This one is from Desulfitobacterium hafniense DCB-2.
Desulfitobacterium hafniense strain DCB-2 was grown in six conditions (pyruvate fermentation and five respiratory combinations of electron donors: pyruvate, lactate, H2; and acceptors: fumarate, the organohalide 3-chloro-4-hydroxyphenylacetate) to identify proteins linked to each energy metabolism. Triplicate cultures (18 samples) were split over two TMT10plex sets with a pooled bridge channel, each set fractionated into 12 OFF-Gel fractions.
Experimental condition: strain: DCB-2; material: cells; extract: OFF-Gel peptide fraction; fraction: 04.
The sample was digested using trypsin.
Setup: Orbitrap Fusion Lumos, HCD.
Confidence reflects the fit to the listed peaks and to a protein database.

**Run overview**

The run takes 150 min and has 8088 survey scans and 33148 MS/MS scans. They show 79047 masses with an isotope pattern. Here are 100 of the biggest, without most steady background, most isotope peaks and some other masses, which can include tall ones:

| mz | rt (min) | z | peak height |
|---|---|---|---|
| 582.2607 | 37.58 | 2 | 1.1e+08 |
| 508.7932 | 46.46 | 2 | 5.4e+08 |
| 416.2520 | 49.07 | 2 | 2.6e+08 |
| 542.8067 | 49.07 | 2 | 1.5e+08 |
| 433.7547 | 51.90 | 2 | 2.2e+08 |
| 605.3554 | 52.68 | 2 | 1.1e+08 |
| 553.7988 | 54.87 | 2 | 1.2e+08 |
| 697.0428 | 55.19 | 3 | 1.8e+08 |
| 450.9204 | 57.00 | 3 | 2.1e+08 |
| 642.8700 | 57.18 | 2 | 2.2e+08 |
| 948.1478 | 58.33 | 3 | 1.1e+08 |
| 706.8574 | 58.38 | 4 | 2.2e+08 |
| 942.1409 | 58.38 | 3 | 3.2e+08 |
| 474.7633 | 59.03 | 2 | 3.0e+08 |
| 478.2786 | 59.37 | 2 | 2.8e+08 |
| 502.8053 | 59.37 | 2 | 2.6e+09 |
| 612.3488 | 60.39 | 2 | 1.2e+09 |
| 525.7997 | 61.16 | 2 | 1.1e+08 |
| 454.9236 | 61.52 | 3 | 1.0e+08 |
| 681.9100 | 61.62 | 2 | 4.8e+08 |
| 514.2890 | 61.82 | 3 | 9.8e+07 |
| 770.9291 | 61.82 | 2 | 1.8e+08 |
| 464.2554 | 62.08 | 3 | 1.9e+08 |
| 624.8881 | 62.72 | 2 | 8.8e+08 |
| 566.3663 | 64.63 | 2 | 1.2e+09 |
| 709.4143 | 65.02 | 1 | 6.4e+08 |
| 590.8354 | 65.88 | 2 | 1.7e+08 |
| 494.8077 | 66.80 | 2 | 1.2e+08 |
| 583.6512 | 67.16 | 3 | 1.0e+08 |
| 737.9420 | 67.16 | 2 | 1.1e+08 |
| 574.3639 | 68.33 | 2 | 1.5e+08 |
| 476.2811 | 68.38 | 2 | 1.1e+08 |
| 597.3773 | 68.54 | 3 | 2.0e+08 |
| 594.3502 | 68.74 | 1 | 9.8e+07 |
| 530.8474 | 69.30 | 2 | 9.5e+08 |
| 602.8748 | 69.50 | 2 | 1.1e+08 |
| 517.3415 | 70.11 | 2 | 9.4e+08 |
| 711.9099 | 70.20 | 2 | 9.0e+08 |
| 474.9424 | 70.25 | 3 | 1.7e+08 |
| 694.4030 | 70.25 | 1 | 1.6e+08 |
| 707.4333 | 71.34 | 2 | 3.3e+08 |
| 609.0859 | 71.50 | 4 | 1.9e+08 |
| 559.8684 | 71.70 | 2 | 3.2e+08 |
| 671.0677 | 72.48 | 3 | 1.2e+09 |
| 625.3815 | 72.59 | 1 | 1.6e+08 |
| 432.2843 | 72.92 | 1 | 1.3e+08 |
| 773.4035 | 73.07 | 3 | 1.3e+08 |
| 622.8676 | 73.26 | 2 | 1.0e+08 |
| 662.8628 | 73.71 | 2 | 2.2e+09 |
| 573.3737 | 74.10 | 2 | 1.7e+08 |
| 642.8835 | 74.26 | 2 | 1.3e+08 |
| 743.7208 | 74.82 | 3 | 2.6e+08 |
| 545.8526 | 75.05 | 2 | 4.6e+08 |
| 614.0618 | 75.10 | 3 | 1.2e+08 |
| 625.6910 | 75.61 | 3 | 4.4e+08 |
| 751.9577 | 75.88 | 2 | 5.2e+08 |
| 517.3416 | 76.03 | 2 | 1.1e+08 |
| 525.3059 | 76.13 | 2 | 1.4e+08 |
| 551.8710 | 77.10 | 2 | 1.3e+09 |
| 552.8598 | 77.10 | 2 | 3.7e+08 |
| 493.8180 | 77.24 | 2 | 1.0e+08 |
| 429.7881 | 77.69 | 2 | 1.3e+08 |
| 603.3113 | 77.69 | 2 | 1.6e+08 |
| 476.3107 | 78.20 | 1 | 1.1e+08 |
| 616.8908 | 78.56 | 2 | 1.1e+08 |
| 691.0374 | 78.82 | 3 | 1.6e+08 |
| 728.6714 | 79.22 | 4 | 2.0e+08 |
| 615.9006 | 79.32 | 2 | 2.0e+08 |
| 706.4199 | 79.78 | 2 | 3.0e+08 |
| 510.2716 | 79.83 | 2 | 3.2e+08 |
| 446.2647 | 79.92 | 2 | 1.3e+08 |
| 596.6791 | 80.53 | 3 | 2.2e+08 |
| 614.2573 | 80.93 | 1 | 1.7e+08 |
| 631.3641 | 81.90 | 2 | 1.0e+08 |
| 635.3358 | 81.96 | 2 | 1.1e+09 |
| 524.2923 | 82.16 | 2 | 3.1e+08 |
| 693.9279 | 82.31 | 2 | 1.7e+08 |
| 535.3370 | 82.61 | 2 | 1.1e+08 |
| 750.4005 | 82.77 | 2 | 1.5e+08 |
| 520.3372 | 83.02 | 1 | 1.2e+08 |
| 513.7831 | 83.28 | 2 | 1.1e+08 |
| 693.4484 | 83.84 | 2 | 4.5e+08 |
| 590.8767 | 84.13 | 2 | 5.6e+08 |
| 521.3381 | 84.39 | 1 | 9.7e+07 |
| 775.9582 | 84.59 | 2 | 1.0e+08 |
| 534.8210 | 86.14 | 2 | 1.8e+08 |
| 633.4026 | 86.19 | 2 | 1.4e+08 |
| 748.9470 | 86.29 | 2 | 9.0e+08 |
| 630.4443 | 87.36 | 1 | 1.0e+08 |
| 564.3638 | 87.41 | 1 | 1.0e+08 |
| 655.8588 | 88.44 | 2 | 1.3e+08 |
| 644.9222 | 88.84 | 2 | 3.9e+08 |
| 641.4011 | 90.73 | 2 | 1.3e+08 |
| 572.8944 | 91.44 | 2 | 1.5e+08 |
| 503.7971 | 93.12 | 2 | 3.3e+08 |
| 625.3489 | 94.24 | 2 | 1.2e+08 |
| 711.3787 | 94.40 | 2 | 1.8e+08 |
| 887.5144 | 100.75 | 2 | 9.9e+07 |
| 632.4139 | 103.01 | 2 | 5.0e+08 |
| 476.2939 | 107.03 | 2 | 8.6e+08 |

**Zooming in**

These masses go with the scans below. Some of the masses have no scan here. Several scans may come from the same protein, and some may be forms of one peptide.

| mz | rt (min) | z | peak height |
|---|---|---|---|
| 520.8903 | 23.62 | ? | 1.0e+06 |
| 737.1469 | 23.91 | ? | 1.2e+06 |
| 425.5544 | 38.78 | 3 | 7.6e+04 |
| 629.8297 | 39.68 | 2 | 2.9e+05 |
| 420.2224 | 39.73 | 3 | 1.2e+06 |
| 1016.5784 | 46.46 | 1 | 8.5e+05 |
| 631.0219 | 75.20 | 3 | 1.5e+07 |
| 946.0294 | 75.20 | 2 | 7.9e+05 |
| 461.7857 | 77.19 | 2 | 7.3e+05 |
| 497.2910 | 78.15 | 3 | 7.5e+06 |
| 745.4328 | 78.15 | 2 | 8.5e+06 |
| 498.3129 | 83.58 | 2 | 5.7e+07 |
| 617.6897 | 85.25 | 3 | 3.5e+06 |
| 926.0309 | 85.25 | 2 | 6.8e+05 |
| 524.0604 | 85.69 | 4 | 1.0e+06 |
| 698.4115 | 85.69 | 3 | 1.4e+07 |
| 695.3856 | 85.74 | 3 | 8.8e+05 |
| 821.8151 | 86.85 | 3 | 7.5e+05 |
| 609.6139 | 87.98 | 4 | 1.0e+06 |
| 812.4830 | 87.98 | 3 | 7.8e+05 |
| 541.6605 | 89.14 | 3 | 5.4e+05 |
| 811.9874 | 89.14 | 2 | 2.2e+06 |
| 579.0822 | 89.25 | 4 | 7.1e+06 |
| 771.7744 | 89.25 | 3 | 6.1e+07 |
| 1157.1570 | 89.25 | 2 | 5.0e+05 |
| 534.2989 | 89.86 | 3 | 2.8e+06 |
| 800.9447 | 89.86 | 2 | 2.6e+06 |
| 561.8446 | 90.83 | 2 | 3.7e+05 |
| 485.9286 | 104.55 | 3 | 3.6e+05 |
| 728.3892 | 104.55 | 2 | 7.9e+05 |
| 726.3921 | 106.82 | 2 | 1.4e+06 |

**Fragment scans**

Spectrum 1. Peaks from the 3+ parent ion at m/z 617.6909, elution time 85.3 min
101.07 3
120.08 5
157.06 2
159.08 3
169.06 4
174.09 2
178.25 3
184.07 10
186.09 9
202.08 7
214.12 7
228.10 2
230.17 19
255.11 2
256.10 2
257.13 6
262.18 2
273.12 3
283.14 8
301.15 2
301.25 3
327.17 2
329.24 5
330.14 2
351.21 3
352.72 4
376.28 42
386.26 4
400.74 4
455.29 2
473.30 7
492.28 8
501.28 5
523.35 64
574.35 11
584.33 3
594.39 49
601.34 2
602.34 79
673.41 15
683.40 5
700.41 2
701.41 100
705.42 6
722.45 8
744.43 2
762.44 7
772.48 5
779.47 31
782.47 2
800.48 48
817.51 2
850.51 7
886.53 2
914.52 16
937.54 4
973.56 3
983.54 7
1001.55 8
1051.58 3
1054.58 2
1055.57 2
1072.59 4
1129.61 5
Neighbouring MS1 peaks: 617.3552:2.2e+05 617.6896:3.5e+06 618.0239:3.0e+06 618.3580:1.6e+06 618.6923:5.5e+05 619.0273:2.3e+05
Possible identities:
- (tmt)-VGSEVVNSAGQAFK(tmt), probability 99%
Protein: Methyl-accepting chemotaxis sensory transducer (Dhaf_1373, B8G2B1)
Fragment assignments: Q immonium 101.07, F immonium 120.08, SA internal 159.08, NS-CO internal 174.09, NS-H2O internal 184.07, GQ internal 186.09, NS internal 202.08, VN internal 214.12, intact tag 230.17, NSA-H2O internal 255.11, AGQ internal 257.13, y2++ 262.18, NSA internal 273.12, VNS-H2O internal 283.14, VNS internal 301.15, a1 301.25, b1 329.24, NSAG internal 330.14, y1 376.28, b2 386.26, b3-H2O 455.29, b3 473.30, y2 523.35, a4 574.35, b4-H2O 584.33, y3 594.39, b4 602.34, a5 673.41, b5-H2O 683.40, b5 701.41, y4-NH3 705.42, y4 722.45, y5-NH3 762.44, a6 772.48, y5 779.47, b6-H2O 782.47, b6 800.48, y6 850.51, a7 886.53, b7 914.52, y7 937.54, a8 973.56, b8-H2O 983.54, b8 1001.55, y8 1051.58, b9-H2O 1054.58, b9-NH3 1055.57, b9 1072.59, b10 1129.61

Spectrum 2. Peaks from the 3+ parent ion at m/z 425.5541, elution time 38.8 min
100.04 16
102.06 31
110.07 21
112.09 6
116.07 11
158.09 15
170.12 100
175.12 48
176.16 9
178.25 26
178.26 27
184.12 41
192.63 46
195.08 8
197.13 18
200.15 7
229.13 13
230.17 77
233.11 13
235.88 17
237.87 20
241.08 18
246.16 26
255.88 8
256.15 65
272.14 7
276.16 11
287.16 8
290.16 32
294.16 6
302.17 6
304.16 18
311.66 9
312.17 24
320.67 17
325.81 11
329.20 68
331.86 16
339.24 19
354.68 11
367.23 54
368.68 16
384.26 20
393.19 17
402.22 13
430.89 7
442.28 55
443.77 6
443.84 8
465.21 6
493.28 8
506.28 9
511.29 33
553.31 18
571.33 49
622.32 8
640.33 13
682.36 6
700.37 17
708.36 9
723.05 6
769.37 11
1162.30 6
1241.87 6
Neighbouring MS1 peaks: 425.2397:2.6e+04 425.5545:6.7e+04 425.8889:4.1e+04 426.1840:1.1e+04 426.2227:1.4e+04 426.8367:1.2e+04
Possible identities: no reliable match

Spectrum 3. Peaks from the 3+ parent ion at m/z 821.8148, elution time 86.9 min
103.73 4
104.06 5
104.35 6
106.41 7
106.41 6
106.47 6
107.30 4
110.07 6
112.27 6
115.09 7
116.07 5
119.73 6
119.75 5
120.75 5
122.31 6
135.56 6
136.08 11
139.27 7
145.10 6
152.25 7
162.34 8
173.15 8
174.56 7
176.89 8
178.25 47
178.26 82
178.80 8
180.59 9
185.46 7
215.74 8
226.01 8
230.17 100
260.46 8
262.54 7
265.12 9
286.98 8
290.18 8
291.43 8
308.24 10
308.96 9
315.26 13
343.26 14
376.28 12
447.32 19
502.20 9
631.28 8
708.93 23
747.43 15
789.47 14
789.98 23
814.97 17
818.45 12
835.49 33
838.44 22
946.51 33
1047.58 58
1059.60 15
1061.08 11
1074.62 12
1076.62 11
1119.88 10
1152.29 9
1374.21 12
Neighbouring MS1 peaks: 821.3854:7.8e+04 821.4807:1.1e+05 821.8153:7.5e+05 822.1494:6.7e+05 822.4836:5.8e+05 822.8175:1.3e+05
Possible identities:
- (tmt)-ITASSEQLK(tmt)PDAW(diox)VAK(tmt), probability 85%
Protein: Rhodanese domain protein (Dhaf_1513, B8FP40)
Fragment assignments: intact tag 230.17, a1 315.26, b1 343.26, y1 376.28, y2 447.32, PDAW(diox) internal 502.20, b9++ 708.93, y4-NH3 747.43, b11++ 814.97, b6 818.45, y5 835.49, b7 946.51, y7 1047.58, b8 1059.60, y15++ 1061.08

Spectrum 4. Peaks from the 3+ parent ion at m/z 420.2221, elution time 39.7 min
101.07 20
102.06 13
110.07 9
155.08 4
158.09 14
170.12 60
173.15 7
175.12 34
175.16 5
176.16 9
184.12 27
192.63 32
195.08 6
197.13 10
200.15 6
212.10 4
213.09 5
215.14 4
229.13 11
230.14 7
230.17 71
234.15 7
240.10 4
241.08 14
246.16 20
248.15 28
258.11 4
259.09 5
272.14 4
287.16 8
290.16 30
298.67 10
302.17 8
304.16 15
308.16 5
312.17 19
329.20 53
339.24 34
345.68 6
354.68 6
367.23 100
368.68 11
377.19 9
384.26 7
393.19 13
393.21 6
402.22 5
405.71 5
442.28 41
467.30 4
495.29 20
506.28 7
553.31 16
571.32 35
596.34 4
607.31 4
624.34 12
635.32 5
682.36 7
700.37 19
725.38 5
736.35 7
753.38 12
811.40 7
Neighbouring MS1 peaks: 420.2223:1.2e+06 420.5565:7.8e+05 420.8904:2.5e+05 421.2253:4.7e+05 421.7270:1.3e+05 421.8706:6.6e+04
Possible identities:
- (tmt)-HQEEIM(ox)AR, probability 99%
Protein: 3-dehydroquinate synthase (aroB, B8FQ90)
Fragment assignments: Q immonium 101.07, E immonium 102.06, H immonium 110.07, y1-NH3 158.09, y1 175.12, b1++ 184.12, y2-NH3 229.13, intact tag 230.17, y2 246.16, b2++ 248.15, b3-NH3++ 304.16, y3-CH4SO 329.20, a1 339.24, b1 367.23, b4-NH3++ 368.68, b4++ 377.19, y3 393.19, y4-CH4SO 442.28, a2 467.30, b2 495.29, y4 506.28, y5-CH4SO 571.32, a3 596.34, b3-NH3 607.31, b3 624.34, y5 635.32, y6-CH4SO 700.37, a4 725.38, b4-NH3 736.35, b4 753.38

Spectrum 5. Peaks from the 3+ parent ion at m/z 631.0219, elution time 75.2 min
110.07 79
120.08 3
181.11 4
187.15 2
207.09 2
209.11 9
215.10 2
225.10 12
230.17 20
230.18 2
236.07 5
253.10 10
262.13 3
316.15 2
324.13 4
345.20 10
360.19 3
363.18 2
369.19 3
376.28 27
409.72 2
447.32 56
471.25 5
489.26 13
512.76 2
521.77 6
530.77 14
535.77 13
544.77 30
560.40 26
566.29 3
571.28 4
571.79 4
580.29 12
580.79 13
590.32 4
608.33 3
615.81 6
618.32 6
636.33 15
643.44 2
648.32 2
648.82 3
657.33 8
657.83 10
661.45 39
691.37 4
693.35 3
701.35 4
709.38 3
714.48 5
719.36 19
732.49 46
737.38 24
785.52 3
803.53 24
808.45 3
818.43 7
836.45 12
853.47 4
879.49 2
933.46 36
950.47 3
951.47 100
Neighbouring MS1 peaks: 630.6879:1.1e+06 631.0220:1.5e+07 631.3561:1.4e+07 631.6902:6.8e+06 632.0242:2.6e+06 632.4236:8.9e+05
Possible identities: no confident match

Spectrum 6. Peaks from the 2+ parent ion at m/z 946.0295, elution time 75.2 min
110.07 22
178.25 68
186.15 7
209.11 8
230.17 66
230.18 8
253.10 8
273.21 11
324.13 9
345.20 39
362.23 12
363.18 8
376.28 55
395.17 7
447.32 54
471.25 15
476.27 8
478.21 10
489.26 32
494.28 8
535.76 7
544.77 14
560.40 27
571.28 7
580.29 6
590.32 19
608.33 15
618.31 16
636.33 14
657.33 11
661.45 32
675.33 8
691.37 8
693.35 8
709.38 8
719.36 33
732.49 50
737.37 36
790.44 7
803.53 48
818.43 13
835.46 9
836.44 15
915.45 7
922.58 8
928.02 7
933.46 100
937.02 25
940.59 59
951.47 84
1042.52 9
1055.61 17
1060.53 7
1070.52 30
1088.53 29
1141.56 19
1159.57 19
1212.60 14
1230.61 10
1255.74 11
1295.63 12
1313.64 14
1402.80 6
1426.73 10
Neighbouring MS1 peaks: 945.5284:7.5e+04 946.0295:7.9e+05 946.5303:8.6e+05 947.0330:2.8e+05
Possible identities: none found

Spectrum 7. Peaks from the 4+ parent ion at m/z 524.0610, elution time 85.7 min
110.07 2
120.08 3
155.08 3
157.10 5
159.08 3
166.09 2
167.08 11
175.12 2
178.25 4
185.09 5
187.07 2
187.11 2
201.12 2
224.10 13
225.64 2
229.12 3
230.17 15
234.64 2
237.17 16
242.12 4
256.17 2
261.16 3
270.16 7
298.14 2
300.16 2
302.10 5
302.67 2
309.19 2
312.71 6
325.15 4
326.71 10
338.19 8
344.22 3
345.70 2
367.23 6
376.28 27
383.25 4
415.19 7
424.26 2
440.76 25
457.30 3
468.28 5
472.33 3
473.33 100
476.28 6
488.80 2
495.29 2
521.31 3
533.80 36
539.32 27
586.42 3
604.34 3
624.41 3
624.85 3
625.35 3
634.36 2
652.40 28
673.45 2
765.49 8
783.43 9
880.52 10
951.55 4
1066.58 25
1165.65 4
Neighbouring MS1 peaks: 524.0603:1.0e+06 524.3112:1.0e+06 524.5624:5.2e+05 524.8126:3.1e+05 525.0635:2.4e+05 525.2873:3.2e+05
Possible identities:
- (tmt)-HTAILDADVTGPSIPK(tmt), probability 99%
Protein: Iron-sulfur cluster carrier protein (Dhaf_1985, B8FRB0)
Fragment assignments: H immonium 110.07, GP internal 155.08, PS-CO internal 157.10, TG internal 159.08, PS-H2O internal 167.08, PS internal 185.09, DA internal 187.07, VT internal 201.12, GPS-H2O internal 224.10, b2-H2O++ 225.64, LD internal 229.12, intact tag 230.17, b2++ 234.64, y2++ 237.17, GPS internal 242.12, b3-H2O++ 261.16, b3++ 270.16, LDA internal 300.16, DAD internal 302.10, b4++ 326.71, b1 367.23, y1 376.28, b5++ 383.25, LDAD internal 415.19, b6++ 440.76, b2 468.28, y2 473.33, b7++ 476.28, b3-H2O 521.31, b8++ 533.80, b3 539.32, y3 586.42, a4 624.41, b10-H2O++ 624.85, b10-H2O++ iso1 625.35, b4 652.40, y4 673.45, b5 765.49, b6 880.52, b7 951.55, b8 1066.58, b9 1165.65

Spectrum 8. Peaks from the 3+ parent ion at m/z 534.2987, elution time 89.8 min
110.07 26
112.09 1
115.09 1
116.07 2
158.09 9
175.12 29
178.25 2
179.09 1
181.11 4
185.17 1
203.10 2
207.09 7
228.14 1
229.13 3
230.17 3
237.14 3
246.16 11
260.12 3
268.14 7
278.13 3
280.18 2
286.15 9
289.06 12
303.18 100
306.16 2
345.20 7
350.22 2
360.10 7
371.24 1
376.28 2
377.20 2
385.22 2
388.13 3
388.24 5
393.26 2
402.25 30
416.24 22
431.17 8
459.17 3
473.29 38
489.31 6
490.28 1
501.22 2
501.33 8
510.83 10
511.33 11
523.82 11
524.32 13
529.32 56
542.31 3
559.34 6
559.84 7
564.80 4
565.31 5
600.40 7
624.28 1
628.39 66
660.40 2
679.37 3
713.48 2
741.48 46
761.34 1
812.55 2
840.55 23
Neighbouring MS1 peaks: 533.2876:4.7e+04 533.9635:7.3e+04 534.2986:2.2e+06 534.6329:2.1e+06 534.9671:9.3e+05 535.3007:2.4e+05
Possible identities:
- (tmt)-DALVLVHC(triox)AVGAR, probability 90%
Protein: Rhodanese domain protein (Dhaf_1513, B8FP40)
Fragment assignments: H immonium 110.07, R-NH3 immonium 112.09, y1-NH3 158.09, y1 175.12, AVG internal 228.14, y2-NH3 229.13, intact tag 230.17, VH internal 237.14, y2 246.16, y3-NH3 286.15, HC(triox) internal 289.06, y3 303.18, b1 345.20, LVH internal 350.22, HC(triox)A internal 360.10, y4-NH3 385.22, VHC(triox) internal 388.13, a2 388.24, y4 402.25, b2 416.24, VHC(triox)A internal 459.17, y5 473.29, b7++ 489.31, LVHC(triox) internal 501.22, a3 501.33, b3 529.32, b8++ 564.80, b8++ iso1 565.31, a4 600.40, y6 624.28, b4 628.39, a5 713.48, b5 741.48, y7 761.34, a6 812.55, b6 840.55

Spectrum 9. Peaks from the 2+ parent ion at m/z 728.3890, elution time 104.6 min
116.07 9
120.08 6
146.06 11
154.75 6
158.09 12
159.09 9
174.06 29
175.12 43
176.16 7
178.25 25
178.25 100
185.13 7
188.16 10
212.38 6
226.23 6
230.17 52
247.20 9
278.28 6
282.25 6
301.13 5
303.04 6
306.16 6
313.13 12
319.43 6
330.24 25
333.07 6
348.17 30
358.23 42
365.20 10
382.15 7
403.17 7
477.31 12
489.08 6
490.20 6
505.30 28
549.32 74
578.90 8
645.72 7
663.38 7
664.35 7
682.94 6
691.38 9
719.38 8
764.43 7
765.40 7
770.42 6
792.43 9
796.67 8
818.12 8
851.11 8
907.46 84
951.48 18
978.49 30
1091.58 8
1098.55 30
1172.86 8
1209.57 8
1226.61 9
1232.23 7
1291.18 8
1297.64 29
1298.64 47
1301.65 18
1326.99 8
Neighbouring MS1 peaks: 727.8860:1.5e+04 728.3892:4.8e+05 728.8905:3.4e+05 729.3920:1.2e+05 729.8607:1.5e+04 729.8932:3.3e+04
Possible identities:
- (tmt)-QFWTDAIW(kyn)R, probability 90%
Protein: Iron-sulfur cluster carrier protein (Dhaf_1985, B8FRB0)
Fragment assignments: F immonium 120.08, y1-NH3 158.09, W immonium 159.09, y1 175.12, AI internal 185.13, intact tag 230.17, a1 330.24, y2-NH3 348.17, b1 358.23, y2 365.20, WTD internal 403.17, a2 477.31, b2 505.30, y4 549.32, a3 663.38, y5 664.35, b3 691.38, prec-H2O++ 719.38, a4 764.43, y6 765.40, b4 792.43, b5 907.46, y7 951.48, b6 978.49, b7 1091.58, y8 1098.55

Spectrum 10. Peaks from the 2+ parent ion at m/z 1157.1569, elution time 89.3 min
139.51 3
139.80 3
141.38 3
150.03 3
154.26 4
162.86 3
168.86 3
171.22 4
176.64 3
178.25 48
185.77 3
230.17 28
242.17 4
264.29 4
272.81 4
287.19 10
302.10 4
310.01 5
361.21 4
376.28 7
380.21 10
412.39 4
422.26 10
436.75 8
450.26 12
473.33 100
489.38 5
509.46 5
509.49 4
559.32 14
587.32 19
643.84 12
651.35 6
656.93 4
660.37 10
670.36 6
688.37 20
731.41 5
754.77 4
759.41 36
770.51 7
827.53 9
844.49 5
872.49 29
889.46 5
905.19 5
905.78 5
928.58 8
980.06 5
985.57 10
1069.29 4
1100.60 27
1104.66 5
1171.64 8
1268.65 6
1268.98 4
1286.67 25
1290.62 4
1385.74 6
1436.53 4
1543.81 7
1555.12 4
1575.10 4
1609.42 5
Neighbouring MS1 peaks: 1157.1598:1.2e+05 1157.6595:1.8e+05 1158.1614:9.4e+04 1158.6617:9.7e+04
Relative to scan 7, this peptide measures about 220.08 Da heavier. The peaks in common include scan 7's y1 and y2. Moved by the same mass: that scan's b1 to 587.32 (b3 here), b2 to 688.37 (b4 here), b3 to 759.41 (b5 here), b4 to 872.49 (b6 here), b5 to 985.57 (b7 here).
Possible identities:
- (tmt)-GYHTAILDADVTGPSIPK(tmt), probability 99%
Protein: Iron-sulfur cluster carrier protein (Dhaf_1985, B8FRB0)
Fragment assignments: intact tag 230.17, b1 287.19, DAD internal 302.10, y1 376.28, a2 422.26, b2 450.26, y2 473.33, a3 559.32, b3 587.32, b10++ 643.84, a4 660.37, b4-H2O 670.36, b4 688.37, a5 731.41, b5 759.41, y5 770.51, y6 827.53, a6 844.49, b6 872.49, y7 928.58, b7 985.57, b8 1100.60, b9 1171.64, b10-H2O 1268.65, b10 1286.67, b11 1385.74, b13 1543.81

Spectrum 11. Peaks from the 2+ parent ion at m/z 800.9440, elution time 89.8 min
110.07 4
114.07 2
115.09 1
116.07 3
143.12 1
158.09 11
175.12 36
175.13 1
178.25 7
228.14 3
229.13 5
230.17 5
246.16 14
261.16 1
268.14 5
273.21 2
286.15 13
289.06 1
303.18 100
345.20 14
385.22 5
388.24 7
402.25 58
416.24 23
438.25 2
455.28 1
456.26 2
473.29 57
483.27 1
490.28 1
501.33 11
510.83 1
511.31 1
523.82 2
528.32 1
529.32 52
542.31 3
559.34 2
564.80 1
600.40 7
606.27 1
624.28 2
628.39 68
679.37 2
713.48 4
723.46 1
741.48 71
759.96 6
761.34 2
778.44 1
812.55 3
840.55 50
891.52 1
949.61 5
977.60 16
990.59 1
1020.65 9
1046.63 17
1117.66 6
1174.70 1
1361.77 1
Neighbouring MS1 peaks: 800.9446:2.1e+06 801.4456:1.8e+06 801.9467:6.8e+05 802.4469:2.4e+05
The same neutral mass as scan 8, at another charge and at about the same time. The peaks in common include that scan's b8++, y1, y2, y3, y4, y5, y6 and y7.
Possible identities:
- (tmt)-DALVLVHC(triox)AVGAR, probability 90%
Protein: Rhodanese domain protein (Dhaf_1513, B8FP40)
Fragment assignments: H immonium 110.07, y1-NH3 158.09, y1 175.12, AVG internal 228.14, y2-NH3 229.13, intact tag 230.17, y2 246.16, y3-NH3 286.15, HC(triox) internal 289.06, y3 303.18, b1 345.20, y4-NH3 385.22, a2 388.24, y4 402.25, b2 416.24, y5-NH3 456.26, y5 473.29, a3 501.33, b3-H2O 511.31, b3 529.32, b8++ 564.80, a4 600.40, y6 624.28, b4 628.39, a5 713.48, b5-H2O 723.46, b5 741.48, y7 761.34, a6 812.55, b6 840.55, a7 949.61, b7 977.60

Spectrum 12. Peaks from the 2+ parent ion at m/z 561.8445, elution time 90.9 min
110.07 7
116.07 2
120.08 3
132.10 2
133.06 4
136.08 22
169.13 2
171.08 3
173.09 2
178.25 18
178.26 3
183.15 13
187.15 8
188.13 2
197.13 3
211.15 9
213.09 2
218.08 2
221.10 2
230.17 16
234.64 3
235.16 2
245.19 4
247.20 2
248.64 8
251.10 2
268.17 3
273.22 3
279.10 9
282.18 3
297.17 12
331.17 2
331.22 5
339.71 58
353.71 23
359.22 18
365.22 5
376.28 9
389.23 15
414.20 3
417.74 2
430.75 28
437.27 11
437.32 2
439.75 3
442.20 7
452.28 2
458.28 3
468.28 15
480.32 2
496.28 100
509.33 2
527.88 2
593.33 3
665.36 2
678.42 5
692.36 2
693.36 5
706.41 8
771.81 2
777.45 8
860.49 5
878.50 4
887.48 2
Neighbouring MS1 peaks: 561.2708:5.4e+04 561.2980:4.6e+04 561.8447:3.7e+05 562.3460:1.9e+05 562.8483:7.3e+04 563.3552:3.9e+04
Possible identities:
- (tmt)-EHPLATLL, probability 99%
Protein: Uncharacterized protein (Dhaf_1039, B8FZM5)
Fragment assignments: H immonium 110.07, y1 132.10, AT internal 173.09, PL-CO internal 183.15, PL internal 211.15, intact tag 230.17, y2 245.19, PLA internal 282.18, a1 331.22, b4++ 353.71, b1 359.22, b5++ 389.23, b6-H2O++ 430.75, b6++ 439.75, a2 468.28, b2 496.28, b3 593.33, a4 678.42, b4 706.41, b5 777.45, b6-H2O 860.49, b6 878.50

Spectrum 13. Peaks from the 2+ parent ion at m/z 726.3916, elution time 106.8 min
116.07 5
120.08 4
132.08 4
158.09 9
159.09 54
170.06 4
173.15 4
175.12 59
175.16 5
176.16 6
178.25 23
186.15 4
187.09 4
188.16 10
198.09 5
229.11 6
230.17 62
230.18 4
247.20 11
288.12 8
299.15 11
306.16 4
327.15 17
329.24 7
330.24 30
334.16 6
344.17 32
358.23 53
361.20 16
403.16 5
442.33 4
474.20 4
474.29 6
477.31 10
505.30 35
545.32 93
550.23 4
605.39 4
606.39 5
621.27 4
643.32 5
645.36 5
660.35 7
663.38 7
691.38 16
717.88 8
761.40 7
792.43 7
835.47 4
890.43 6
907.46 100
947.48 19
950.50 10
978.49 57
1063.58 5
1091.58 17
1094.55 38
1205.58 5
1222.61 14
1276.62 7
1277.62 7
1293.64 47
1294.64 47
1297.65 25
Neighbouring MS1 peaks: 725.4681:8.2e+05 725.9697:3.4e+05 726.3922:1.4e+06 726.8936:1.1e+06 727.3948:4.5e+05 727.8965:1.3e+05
Against scan 9, this peptide measures about 3.99 Da lighter. The peaks in common include scan 9's b1, b2, b3, b4, b5, b6, b7 and y1. Moved by the same mass: scan 9's y2 to 361.20, y4 to 545.32, y5 to 660.35, y6 to 761.40, y7 to 947.48.
Possible identities:
- (tmt)-QFWTDAIWR, probability 99%
Protein: Iron-sulfur cluster carrier protein (Dhaf_1985, B8FRB0)
Fragment assignments: F immonium 120.08, y1-NH3 158.09, W immonium 159.09, y1 175.12, intact tag 230.17, TDA internal 288.12, FW-CO internal 306.16, a1 330.24, FW internal 334.16, y2-NH3 344.17, b1 358.23, y2 361.20, WTD internal 403.16, WTDA internal 474.20, y3 474.29, a2 477.31, b2 505.30, y4 545.32, FWTD internal 550.23, y5-NH3 643.32, y5 660.35, a3 663.38, b3 691.38, prec-NH3++ 717.88, y6 761.40, b4 792.43, b5-NH3 890.43, b5 907.46, y7 947.48, a6 950.50, b6 978.49, a7 1063.58, b7 1091.58, y8 1094.55

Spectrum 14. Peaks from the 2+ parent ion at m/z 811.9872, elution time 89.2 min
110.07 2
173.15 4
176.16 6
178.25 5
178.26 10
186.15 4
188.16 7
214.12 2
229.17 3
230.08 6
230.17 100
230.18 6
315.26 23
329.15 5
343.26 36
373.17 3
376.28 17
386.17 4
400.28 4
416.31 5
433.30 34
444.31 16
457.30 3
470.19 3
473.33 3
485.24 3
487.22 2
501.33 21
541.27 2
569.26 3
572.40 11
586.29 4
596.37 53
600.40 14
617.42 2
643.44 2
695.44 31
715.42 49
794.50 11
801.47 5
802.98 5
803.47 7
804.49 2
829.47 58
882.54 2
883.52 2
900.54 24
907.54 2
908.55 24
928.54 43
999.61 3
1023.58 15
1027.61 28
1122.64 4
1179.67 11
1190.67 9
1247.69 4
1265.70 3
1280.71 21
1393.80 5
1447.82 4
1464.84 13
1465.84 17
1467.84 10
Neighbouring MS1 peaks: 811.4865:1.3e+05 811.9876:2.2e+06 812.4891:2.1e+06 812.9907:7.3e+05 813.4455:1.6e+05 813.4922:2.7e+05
Possible identities:
- (tmt)-LTGVDNVVYGK(tmt), probability 99%
Protein: Cell division protein FtsX (Dhaf_4741, B8FYY4)
Fragment assignments: NV internal 214.12, DN internal 230.08, intact tag 230.17, a1 315.26, VDN internal 329.15, b1 343.26, TGVD internal 373.17, y1 376.28, GVDN internal 386.17, a2 416.31, y2 433.30, b2 444.31, a3 473.33, b3 501.33, a4 572.40, y3 596.37, b4 600.40, y4 695.44, b5 715.42, y5 794.50, a6 801.47, prec-H2O++ 802.98, prec-NH3++ 803.47, b6 829.47, a7 900.54, y6 908.55, b7 928.54, a8 999.61, y7 1023.58, b8 1027.61, y8 1122.64, y9 1179.67, b9 1190.67, b10 1247.69, y10 1280.71

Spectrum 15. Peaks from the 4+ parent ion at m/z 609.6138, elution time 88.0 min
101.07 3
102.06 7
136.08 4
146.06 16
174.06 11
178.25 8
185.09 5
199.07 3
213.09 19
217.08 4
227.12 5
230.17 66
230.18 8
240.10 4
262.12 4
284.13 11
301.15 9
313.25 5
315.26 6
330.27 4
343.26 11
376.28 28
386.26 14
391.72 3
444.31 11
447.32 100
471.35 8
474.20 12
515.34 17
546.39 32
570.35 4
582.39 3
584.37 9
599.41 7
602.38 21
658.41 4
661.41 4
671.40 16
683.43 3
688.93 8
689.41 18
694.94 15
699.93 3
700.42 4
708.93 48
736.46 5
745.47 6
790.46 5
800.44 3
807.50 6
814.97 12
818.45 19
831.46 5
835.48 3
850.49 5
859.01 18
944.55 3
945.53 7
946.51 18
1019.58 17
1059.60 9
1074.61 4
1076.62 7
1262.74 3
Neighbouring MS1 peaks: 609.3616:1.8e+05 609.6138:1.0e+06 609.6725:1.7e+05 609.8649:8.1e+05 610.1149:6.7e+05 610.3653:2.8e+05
Compared with scan 3, the neutral mass is about 28.00 Da lighter. Recurring here: that scan's b1, b6, b7, b8, b9++, b11++, y1 and y2. Moved by the same mass: that scan's y5 to 807.50, y7 to 1019.58.
Possible identities:
- (tmt)-ITASSEQLK(tmt)PDAW(kyn)VAK(tmt), probability 90%
Protein: Rhodanese domain protein (Dhaf_1513, B8FP40)
Fragment assignments: Q immonium 101.07, E immonium 102.06, PD-CO internal 185.09, SE-H2O internal 199.07, PD internal 213.09, SE internal 217.08, intact tag 230.17, AW(kyn) internal 262.12, PDA internal 284.13, a1 315.26, b1 343.26, y1 376.28, b2 444.31, y2 447.32, LK(tmt) internal 471.35, PDAW(kyn) internal 474.20, b3 515.34, y3 546.39, K(tmt)PD internal 570.35, b4-H2O 584.37, QLK(tmt) internal 599.41, b4 602.38, a5 661.41, b5-H2O 671.40, LK(tmt)PD internal 683.43, y8++ 688.93, b5 689.41, b9-H2O++ 699.93, b9-NH3++ 700.42, b9++ 708.93, y4 736.46, y9++ 745.47, a6 790.46, b6-H2O 800.44, y5 807.50, b11++ 814.97, b6 818.45, b12++ 850.49, b13++ 945.53, b7 946.51, y7 1019.58, b8 1059.60

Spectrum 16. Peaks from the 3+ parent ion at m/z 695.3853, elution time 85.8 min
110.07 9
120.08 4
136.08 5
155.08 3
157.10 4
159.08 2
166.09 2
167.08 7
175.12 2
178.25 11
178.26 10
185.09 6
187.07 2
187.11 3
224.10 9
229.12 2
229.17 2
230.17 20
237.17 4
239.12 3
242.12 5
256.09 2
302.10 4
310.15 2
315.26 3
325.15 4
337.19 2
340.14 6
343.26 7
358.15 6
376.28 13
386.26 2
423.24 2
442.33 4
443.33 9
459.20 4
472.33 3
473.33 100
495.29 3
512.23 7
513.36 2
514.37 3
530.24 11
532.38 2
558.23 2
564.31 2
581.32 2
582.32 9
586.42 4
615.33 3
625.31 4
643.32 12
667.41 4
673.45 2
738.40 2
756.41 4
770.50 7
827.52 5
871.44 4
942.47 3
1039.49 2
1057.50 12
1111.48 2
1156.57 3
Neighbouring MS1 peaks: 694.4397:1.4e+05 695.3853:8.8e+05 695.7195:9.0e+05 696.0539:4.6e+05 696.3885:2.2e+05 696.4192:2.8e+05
Relative to scan 10, the neutral mass is about 229.17 Da lighter. Recurring here: that scan's y1, y2, y5 and y6. Moved by the same mass: that scan's b3 to 358.15, b4 to 459.20, b5 to 530.24, b6 to 643.32, b7 to 756.41.
Possible identities:
- GYHTAILDADVTGPSIPK(tmt), probability 99%
Protein: Iron-sulfur cluster carrier protein (Dhaf_1985, B8FRB0)
Fragment assignments: H immonium 110.07, Y immonium 136.08, GP internal 155.08, PS-CO internal 157.10, TG internal 159.08, PS-H2O internal 167.08, PS internal 185.09, DA internal 187.07, GPS-H2O internal 224.10, LD internal 229.12, intact tag 230.17, y2++ 237.17, HT internal 239.12, GPS internal 242.12, DAD internal 302.10, HTA internal 310.15, b3-H2O 340.14, b3 358.15, y1 376.28, HTAI internal 423.24, b4 459.20, y2 473.33, b5-H2O 512.23, b5 530.24, y3 586.42, a6 615.33, b6-H2O 625.31, b6 643.32, y4 673.45, b7-H2O 738.40, b7 756.41, y5 770.50, y6 827.52, b8 871.44, b9 942.47, b10-H2O 1039.49, b10 1057.50, b11 1156.57

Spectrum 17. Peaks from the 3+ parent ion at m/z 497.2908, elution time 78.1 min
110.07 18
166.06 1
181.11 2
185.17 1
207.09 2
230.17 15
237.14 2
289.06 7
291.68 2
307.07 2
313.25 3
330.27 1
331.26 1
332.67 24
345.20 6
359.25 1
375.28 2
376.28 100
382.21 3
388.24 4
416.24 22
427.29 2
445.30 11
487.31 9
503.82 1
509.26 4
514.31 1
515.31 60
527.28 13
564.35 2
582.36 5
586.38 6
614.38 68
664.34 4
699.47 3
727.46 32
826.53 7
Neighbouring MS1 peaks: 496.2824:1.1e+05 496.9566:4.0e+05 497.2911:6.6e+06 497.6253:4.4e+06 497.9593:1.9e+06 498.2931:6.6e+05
Possible identities:
- (tmt)-DAVVLVHC(triox)K(tmt), probability 90%
Protein: Rhodanese domain protein (Dhaf_1513, B8FP40)
Fragment assignments: H immonium 110.07, intact tag 230.17, VH internal 237.14, HC(triox) internal 289.06, y3++ 332.67, b1 345.20, y1-NH3 359.25, y1 376.28, y4++ 382.21, a2 388.24, b2 416.24, a3 487.31, y2-H2O 509.26, b3 515.31, y2 527.28, a4 586.38, b4 614.38, y3 664.34, a5 699.47, b5 727.46, b6 826.53

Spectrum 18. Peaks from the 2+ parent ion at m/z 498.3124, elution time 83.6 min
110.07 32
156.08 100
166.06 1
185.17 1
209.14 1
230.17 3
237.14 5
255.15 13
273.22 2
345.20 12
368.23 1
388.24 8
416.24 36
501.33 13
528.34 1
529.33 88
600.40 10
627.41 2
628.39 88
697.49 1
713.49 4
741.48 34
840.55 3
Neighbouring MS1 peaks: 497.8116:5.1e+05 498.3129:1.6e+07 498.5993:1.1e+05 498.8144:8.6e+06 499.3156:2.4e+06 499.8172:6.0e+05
Compared with scan 11, the neutral mass is about 605.26 Da lighter. Shared peaks include scan 11's b1, b2, b3, b4, b5 and b6. Shifted by that mass: that scan's y7 to 156.08 (y1 here).
Possible identities:
- (tmt)-DALVLVH, probability 99%
Protein: Rhodanese domain protein (Dhaf_1513, B8FP40)
Fragment assignments: H immonium 110.07, y1 156.08, intact tag 230.17, y2-H2O 237.14, y2 255.15, b1 345.20, y3 368.23, a2 388.24, b2 416.24, a3 501.33, b3 529.33, a4 600.40, b4 628.39, a5 713.49, b5 741.48, b6 840.55

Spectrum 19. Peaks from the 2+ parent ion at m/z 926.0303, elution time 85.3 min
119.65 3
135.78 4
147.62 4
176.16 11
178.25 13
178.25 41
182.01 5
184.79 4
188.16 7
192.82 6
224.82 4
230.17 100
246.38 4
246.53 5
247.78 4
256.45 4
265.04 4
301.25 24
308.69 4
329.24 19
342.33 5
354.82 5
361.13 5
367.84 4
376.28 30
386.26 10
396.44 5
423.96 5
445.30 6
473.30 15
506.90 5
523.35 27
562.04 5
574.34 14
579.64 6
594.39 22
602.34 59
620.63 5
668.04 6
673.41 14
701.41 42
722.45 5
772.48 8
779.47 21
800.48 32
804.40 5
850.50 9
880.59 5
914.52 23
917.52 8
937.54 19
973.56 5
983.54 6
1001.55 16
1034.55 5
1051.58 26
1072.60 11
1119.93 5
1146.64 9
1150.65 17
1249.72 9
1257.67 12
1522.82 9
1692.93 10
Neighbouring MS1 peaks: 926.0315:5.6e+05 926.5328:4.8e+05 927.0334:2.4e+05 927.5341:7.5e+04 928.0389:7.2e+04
Same neutral mass as scan 1, in a different charge state and at about the same time. Recurring here: scan 1's y1, y2, y3, y4, y5, y6, y7 and y8.
Possible identities:
- (tmt)-VGSEVVNSAGQAFK(tmt), probability 99%
Protein: Methyl-accepting chemotaxis sensory transducer (Dhaf_1373, B8G2B1)
Fragment assignments: intact tag 230.17, a1 301.25, b1 329.24, y1 376.28, b2 386.26, a3 445.30, b3 473.30, y2 523.35, a4 574.34, y3 594.39, b4 602.34, a5 673.41, b5 701.41, y4 722.45, a6 772.48, y5 779.47, b6 800.48, y6 850.50, b7 914.52, prec-NH3++ 917.52, y7 937.54, a8 973.56, b8-H2O 983.54, b8 1001.55, y8-NH3 1034.55, y8 1051.58, b9 1072.60, y9 1150.65, y10 1249.72, b11 1257.67, y13 1522.82

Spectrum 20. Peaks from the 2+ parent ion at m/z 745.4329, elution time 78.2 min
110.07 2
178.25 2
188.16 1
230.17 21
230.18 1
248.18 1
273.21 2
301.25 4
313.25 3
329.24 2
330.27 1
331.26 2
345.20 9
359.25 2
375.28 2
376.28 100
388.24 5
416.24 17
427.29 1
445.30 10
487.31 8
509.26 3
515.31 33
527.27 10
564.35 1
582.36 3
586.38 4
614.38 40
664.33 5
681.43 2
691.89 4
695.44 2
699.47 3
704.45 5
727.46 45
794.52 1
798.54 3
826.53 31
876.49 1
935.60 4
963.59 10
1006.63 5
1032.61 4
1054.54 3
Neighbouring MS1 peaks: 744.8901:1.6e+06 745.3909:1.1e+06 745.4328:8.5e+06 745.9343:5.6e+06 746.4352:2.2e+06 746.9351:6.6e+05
The same neutral mass as scan 17, at another charge and at about the same time. Shared peaks include scan 17's b2, b3, b4, b5, b6, y1, y2 and y3.
Possible identities:
- (tmt)-DAVVLVHC(triox)K(tmt), probability 90%
Protein: Rhodanese domain protein (Dhaf_1513, B8FP40)
Fragment assignments: H immonium 110.07, intact tag 230.17, b1 345.20, y1-NH3 359.25, y1 376.28, a2 388.24, b2 416.24, a3 487.31, y2-H2O 509.26, b3 515.31, y2 527.27, a4 586.38, b4 614.38, y3 664.33, a5 699.47, b5 727.46, a6 798.54, b6 826.53, y5 876.49, a7 935.60, b7 963.59

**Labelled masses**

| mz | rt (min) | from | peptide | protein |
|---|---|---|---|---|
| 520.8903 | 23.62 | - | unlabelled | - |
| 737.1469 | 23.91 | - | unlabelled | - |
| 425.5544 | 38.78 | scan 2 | unlabelled | - |
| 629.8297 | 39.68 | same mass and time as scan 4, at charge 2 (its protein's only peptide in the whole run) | (tmt)-HQEEIM(ox)AR | aroB (rests on one peptide) |
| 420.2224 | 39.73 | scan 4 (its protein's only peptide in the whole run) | (tmt)-HQEEIM(ox)AR | aroB (rests on one peptide) |
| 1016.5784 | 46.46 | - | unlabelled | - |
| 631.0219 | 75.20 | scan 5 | unlabelled | - |
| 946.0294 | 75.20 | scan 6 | unlabelled | - |
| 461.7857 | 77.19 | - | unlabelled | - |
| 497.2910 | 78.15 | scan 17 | (tmt)-DAVVLVHC(triox)K(tmt) | Rhodanese domain protein (B8FP40) |
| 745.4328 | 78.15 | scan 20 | (tmt)-DAVVLVHC(triox)K(tmt) | Rhodanese domain protein (B8FP40) |
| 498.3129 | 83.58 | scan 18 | (tmt)-DALVLVH | Rhodanese domain protein (B8FP40) |
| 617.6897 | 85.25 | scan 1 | (tmt)-VGSEVVNSAGQAFK(tmt) | Methyl-accepting chemotaxis sensory transducer (B8G2B1) |
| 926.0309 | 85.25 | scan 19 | (tmt)-VGSEVVNSAGQAFK(tmt) | Methyl-accepting chemotaxis sensory transducer (B8G2B1) |
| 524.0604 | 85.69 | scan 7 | (tmt)-HTAILDADVTGPSIPK(tmt) | Iron-sulfur cluster carrier protein (B8FRB0) |
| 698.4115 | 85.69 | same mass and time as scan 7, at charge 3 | (tmt)-HTAILDADVTGPSIPK(tmt) | Iron-sulfur cluster carrier protein (B8FRB0) |
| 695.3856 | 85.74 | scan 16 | GYHTAILDADVTGPSIPK(tmt) | Iron-sulfur cluster carrier protein (B8FRB0) |
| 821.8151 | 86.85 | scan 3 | (tmt)-ITASSEQLK(tmt)PDAW(diox)VAK(tmt) | Rhodanese domain protein (B8FP40) |
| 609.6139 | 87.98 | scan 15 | (tmt)-ITASSEQLK(tmt)PDAW(kyn)VAK(tmt) | Rhodanese domain protein (B8FP40) |
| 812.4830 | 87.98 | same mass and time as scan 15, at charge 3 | (tmt)-ITASSEQLK(tmt)PDAW(kyn)VAK(tmt) | Rhodanese domain protein (B8FP40) |
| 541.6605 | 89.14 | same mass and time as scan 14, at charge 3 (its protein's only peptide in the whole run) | (tmt)-LTGVDNVVYGK(tmt) | Cell division protein FtsX (B8FYY4) (rests on one peptide) |
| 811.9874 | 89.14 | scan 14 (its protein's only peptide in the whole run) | (tmt)-LTGVDNVVYGK(tmt) | Cell division protein FtsX (B8FYY4) (rests on one peptide) |
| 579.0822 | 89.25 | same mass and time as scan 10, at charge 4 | (tmt)-GYHTAILDADVTGPSIPK(tmt) | Iron-sulfur cluster carrier protein (B8FRB0) |
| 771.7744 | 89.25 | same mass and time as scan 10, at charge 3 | (tmt)-GYHTAILDADVTGPSIPK(tmt) | Iron-sulfur cluster carrier protein (B8FRB0) |
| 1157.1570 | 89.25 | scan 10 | (tmt)-GYHTAILDADVTGPSIPK(tmt) | Iron-sulfur cluster carrier protein (B8FRB0) |
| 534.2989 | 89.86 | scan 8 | (tmt)-DALVLVHC(triox)AVGAR | Rhodanese domain protein (B8FP40) |
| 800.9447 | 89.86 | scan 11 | (tmt)-DALVLVHC(triox)AVGAR | Rhodanese domain protein (B8FP40) |
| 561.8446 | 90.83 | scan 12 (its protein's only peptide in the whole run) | (tmt)-EHPLATLL | Uncharacterized protein (B8FZM5) (rests on one peptide) |
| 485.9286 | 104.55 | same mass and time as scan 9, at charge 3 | (tmt)-QFWTDAIW(kyn)R | Iron-sulfur cluster carrier protein (B8FRB0) |
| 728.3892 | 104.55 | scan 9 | (tmt)-QFWTDAIW(kyn)R | Iron-sulfur cluster carrier protein (B8FRB0) |
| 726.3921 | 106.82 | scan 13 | (tmt)-QFWTDAIWR | Iron-sulfur cluster carrier protein (B8FRB0) |

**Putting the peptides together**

- Scans 3, 8, 11, 15, 17, 18 and 20: 4 peptides of Rhodanese domain protein (Dhaf_1513, B8FP40). These scans cover residues 133-141, 181-196 and 252-264 of its 298 residues.
- Scans 7, 9, 10, 13 and 16: 3 peptides of Iron-sulfur cluster carrier protein (Dhaf_1985, B8FRB0). These scans cover residues 66-83 and 136-144 of its 282 residues.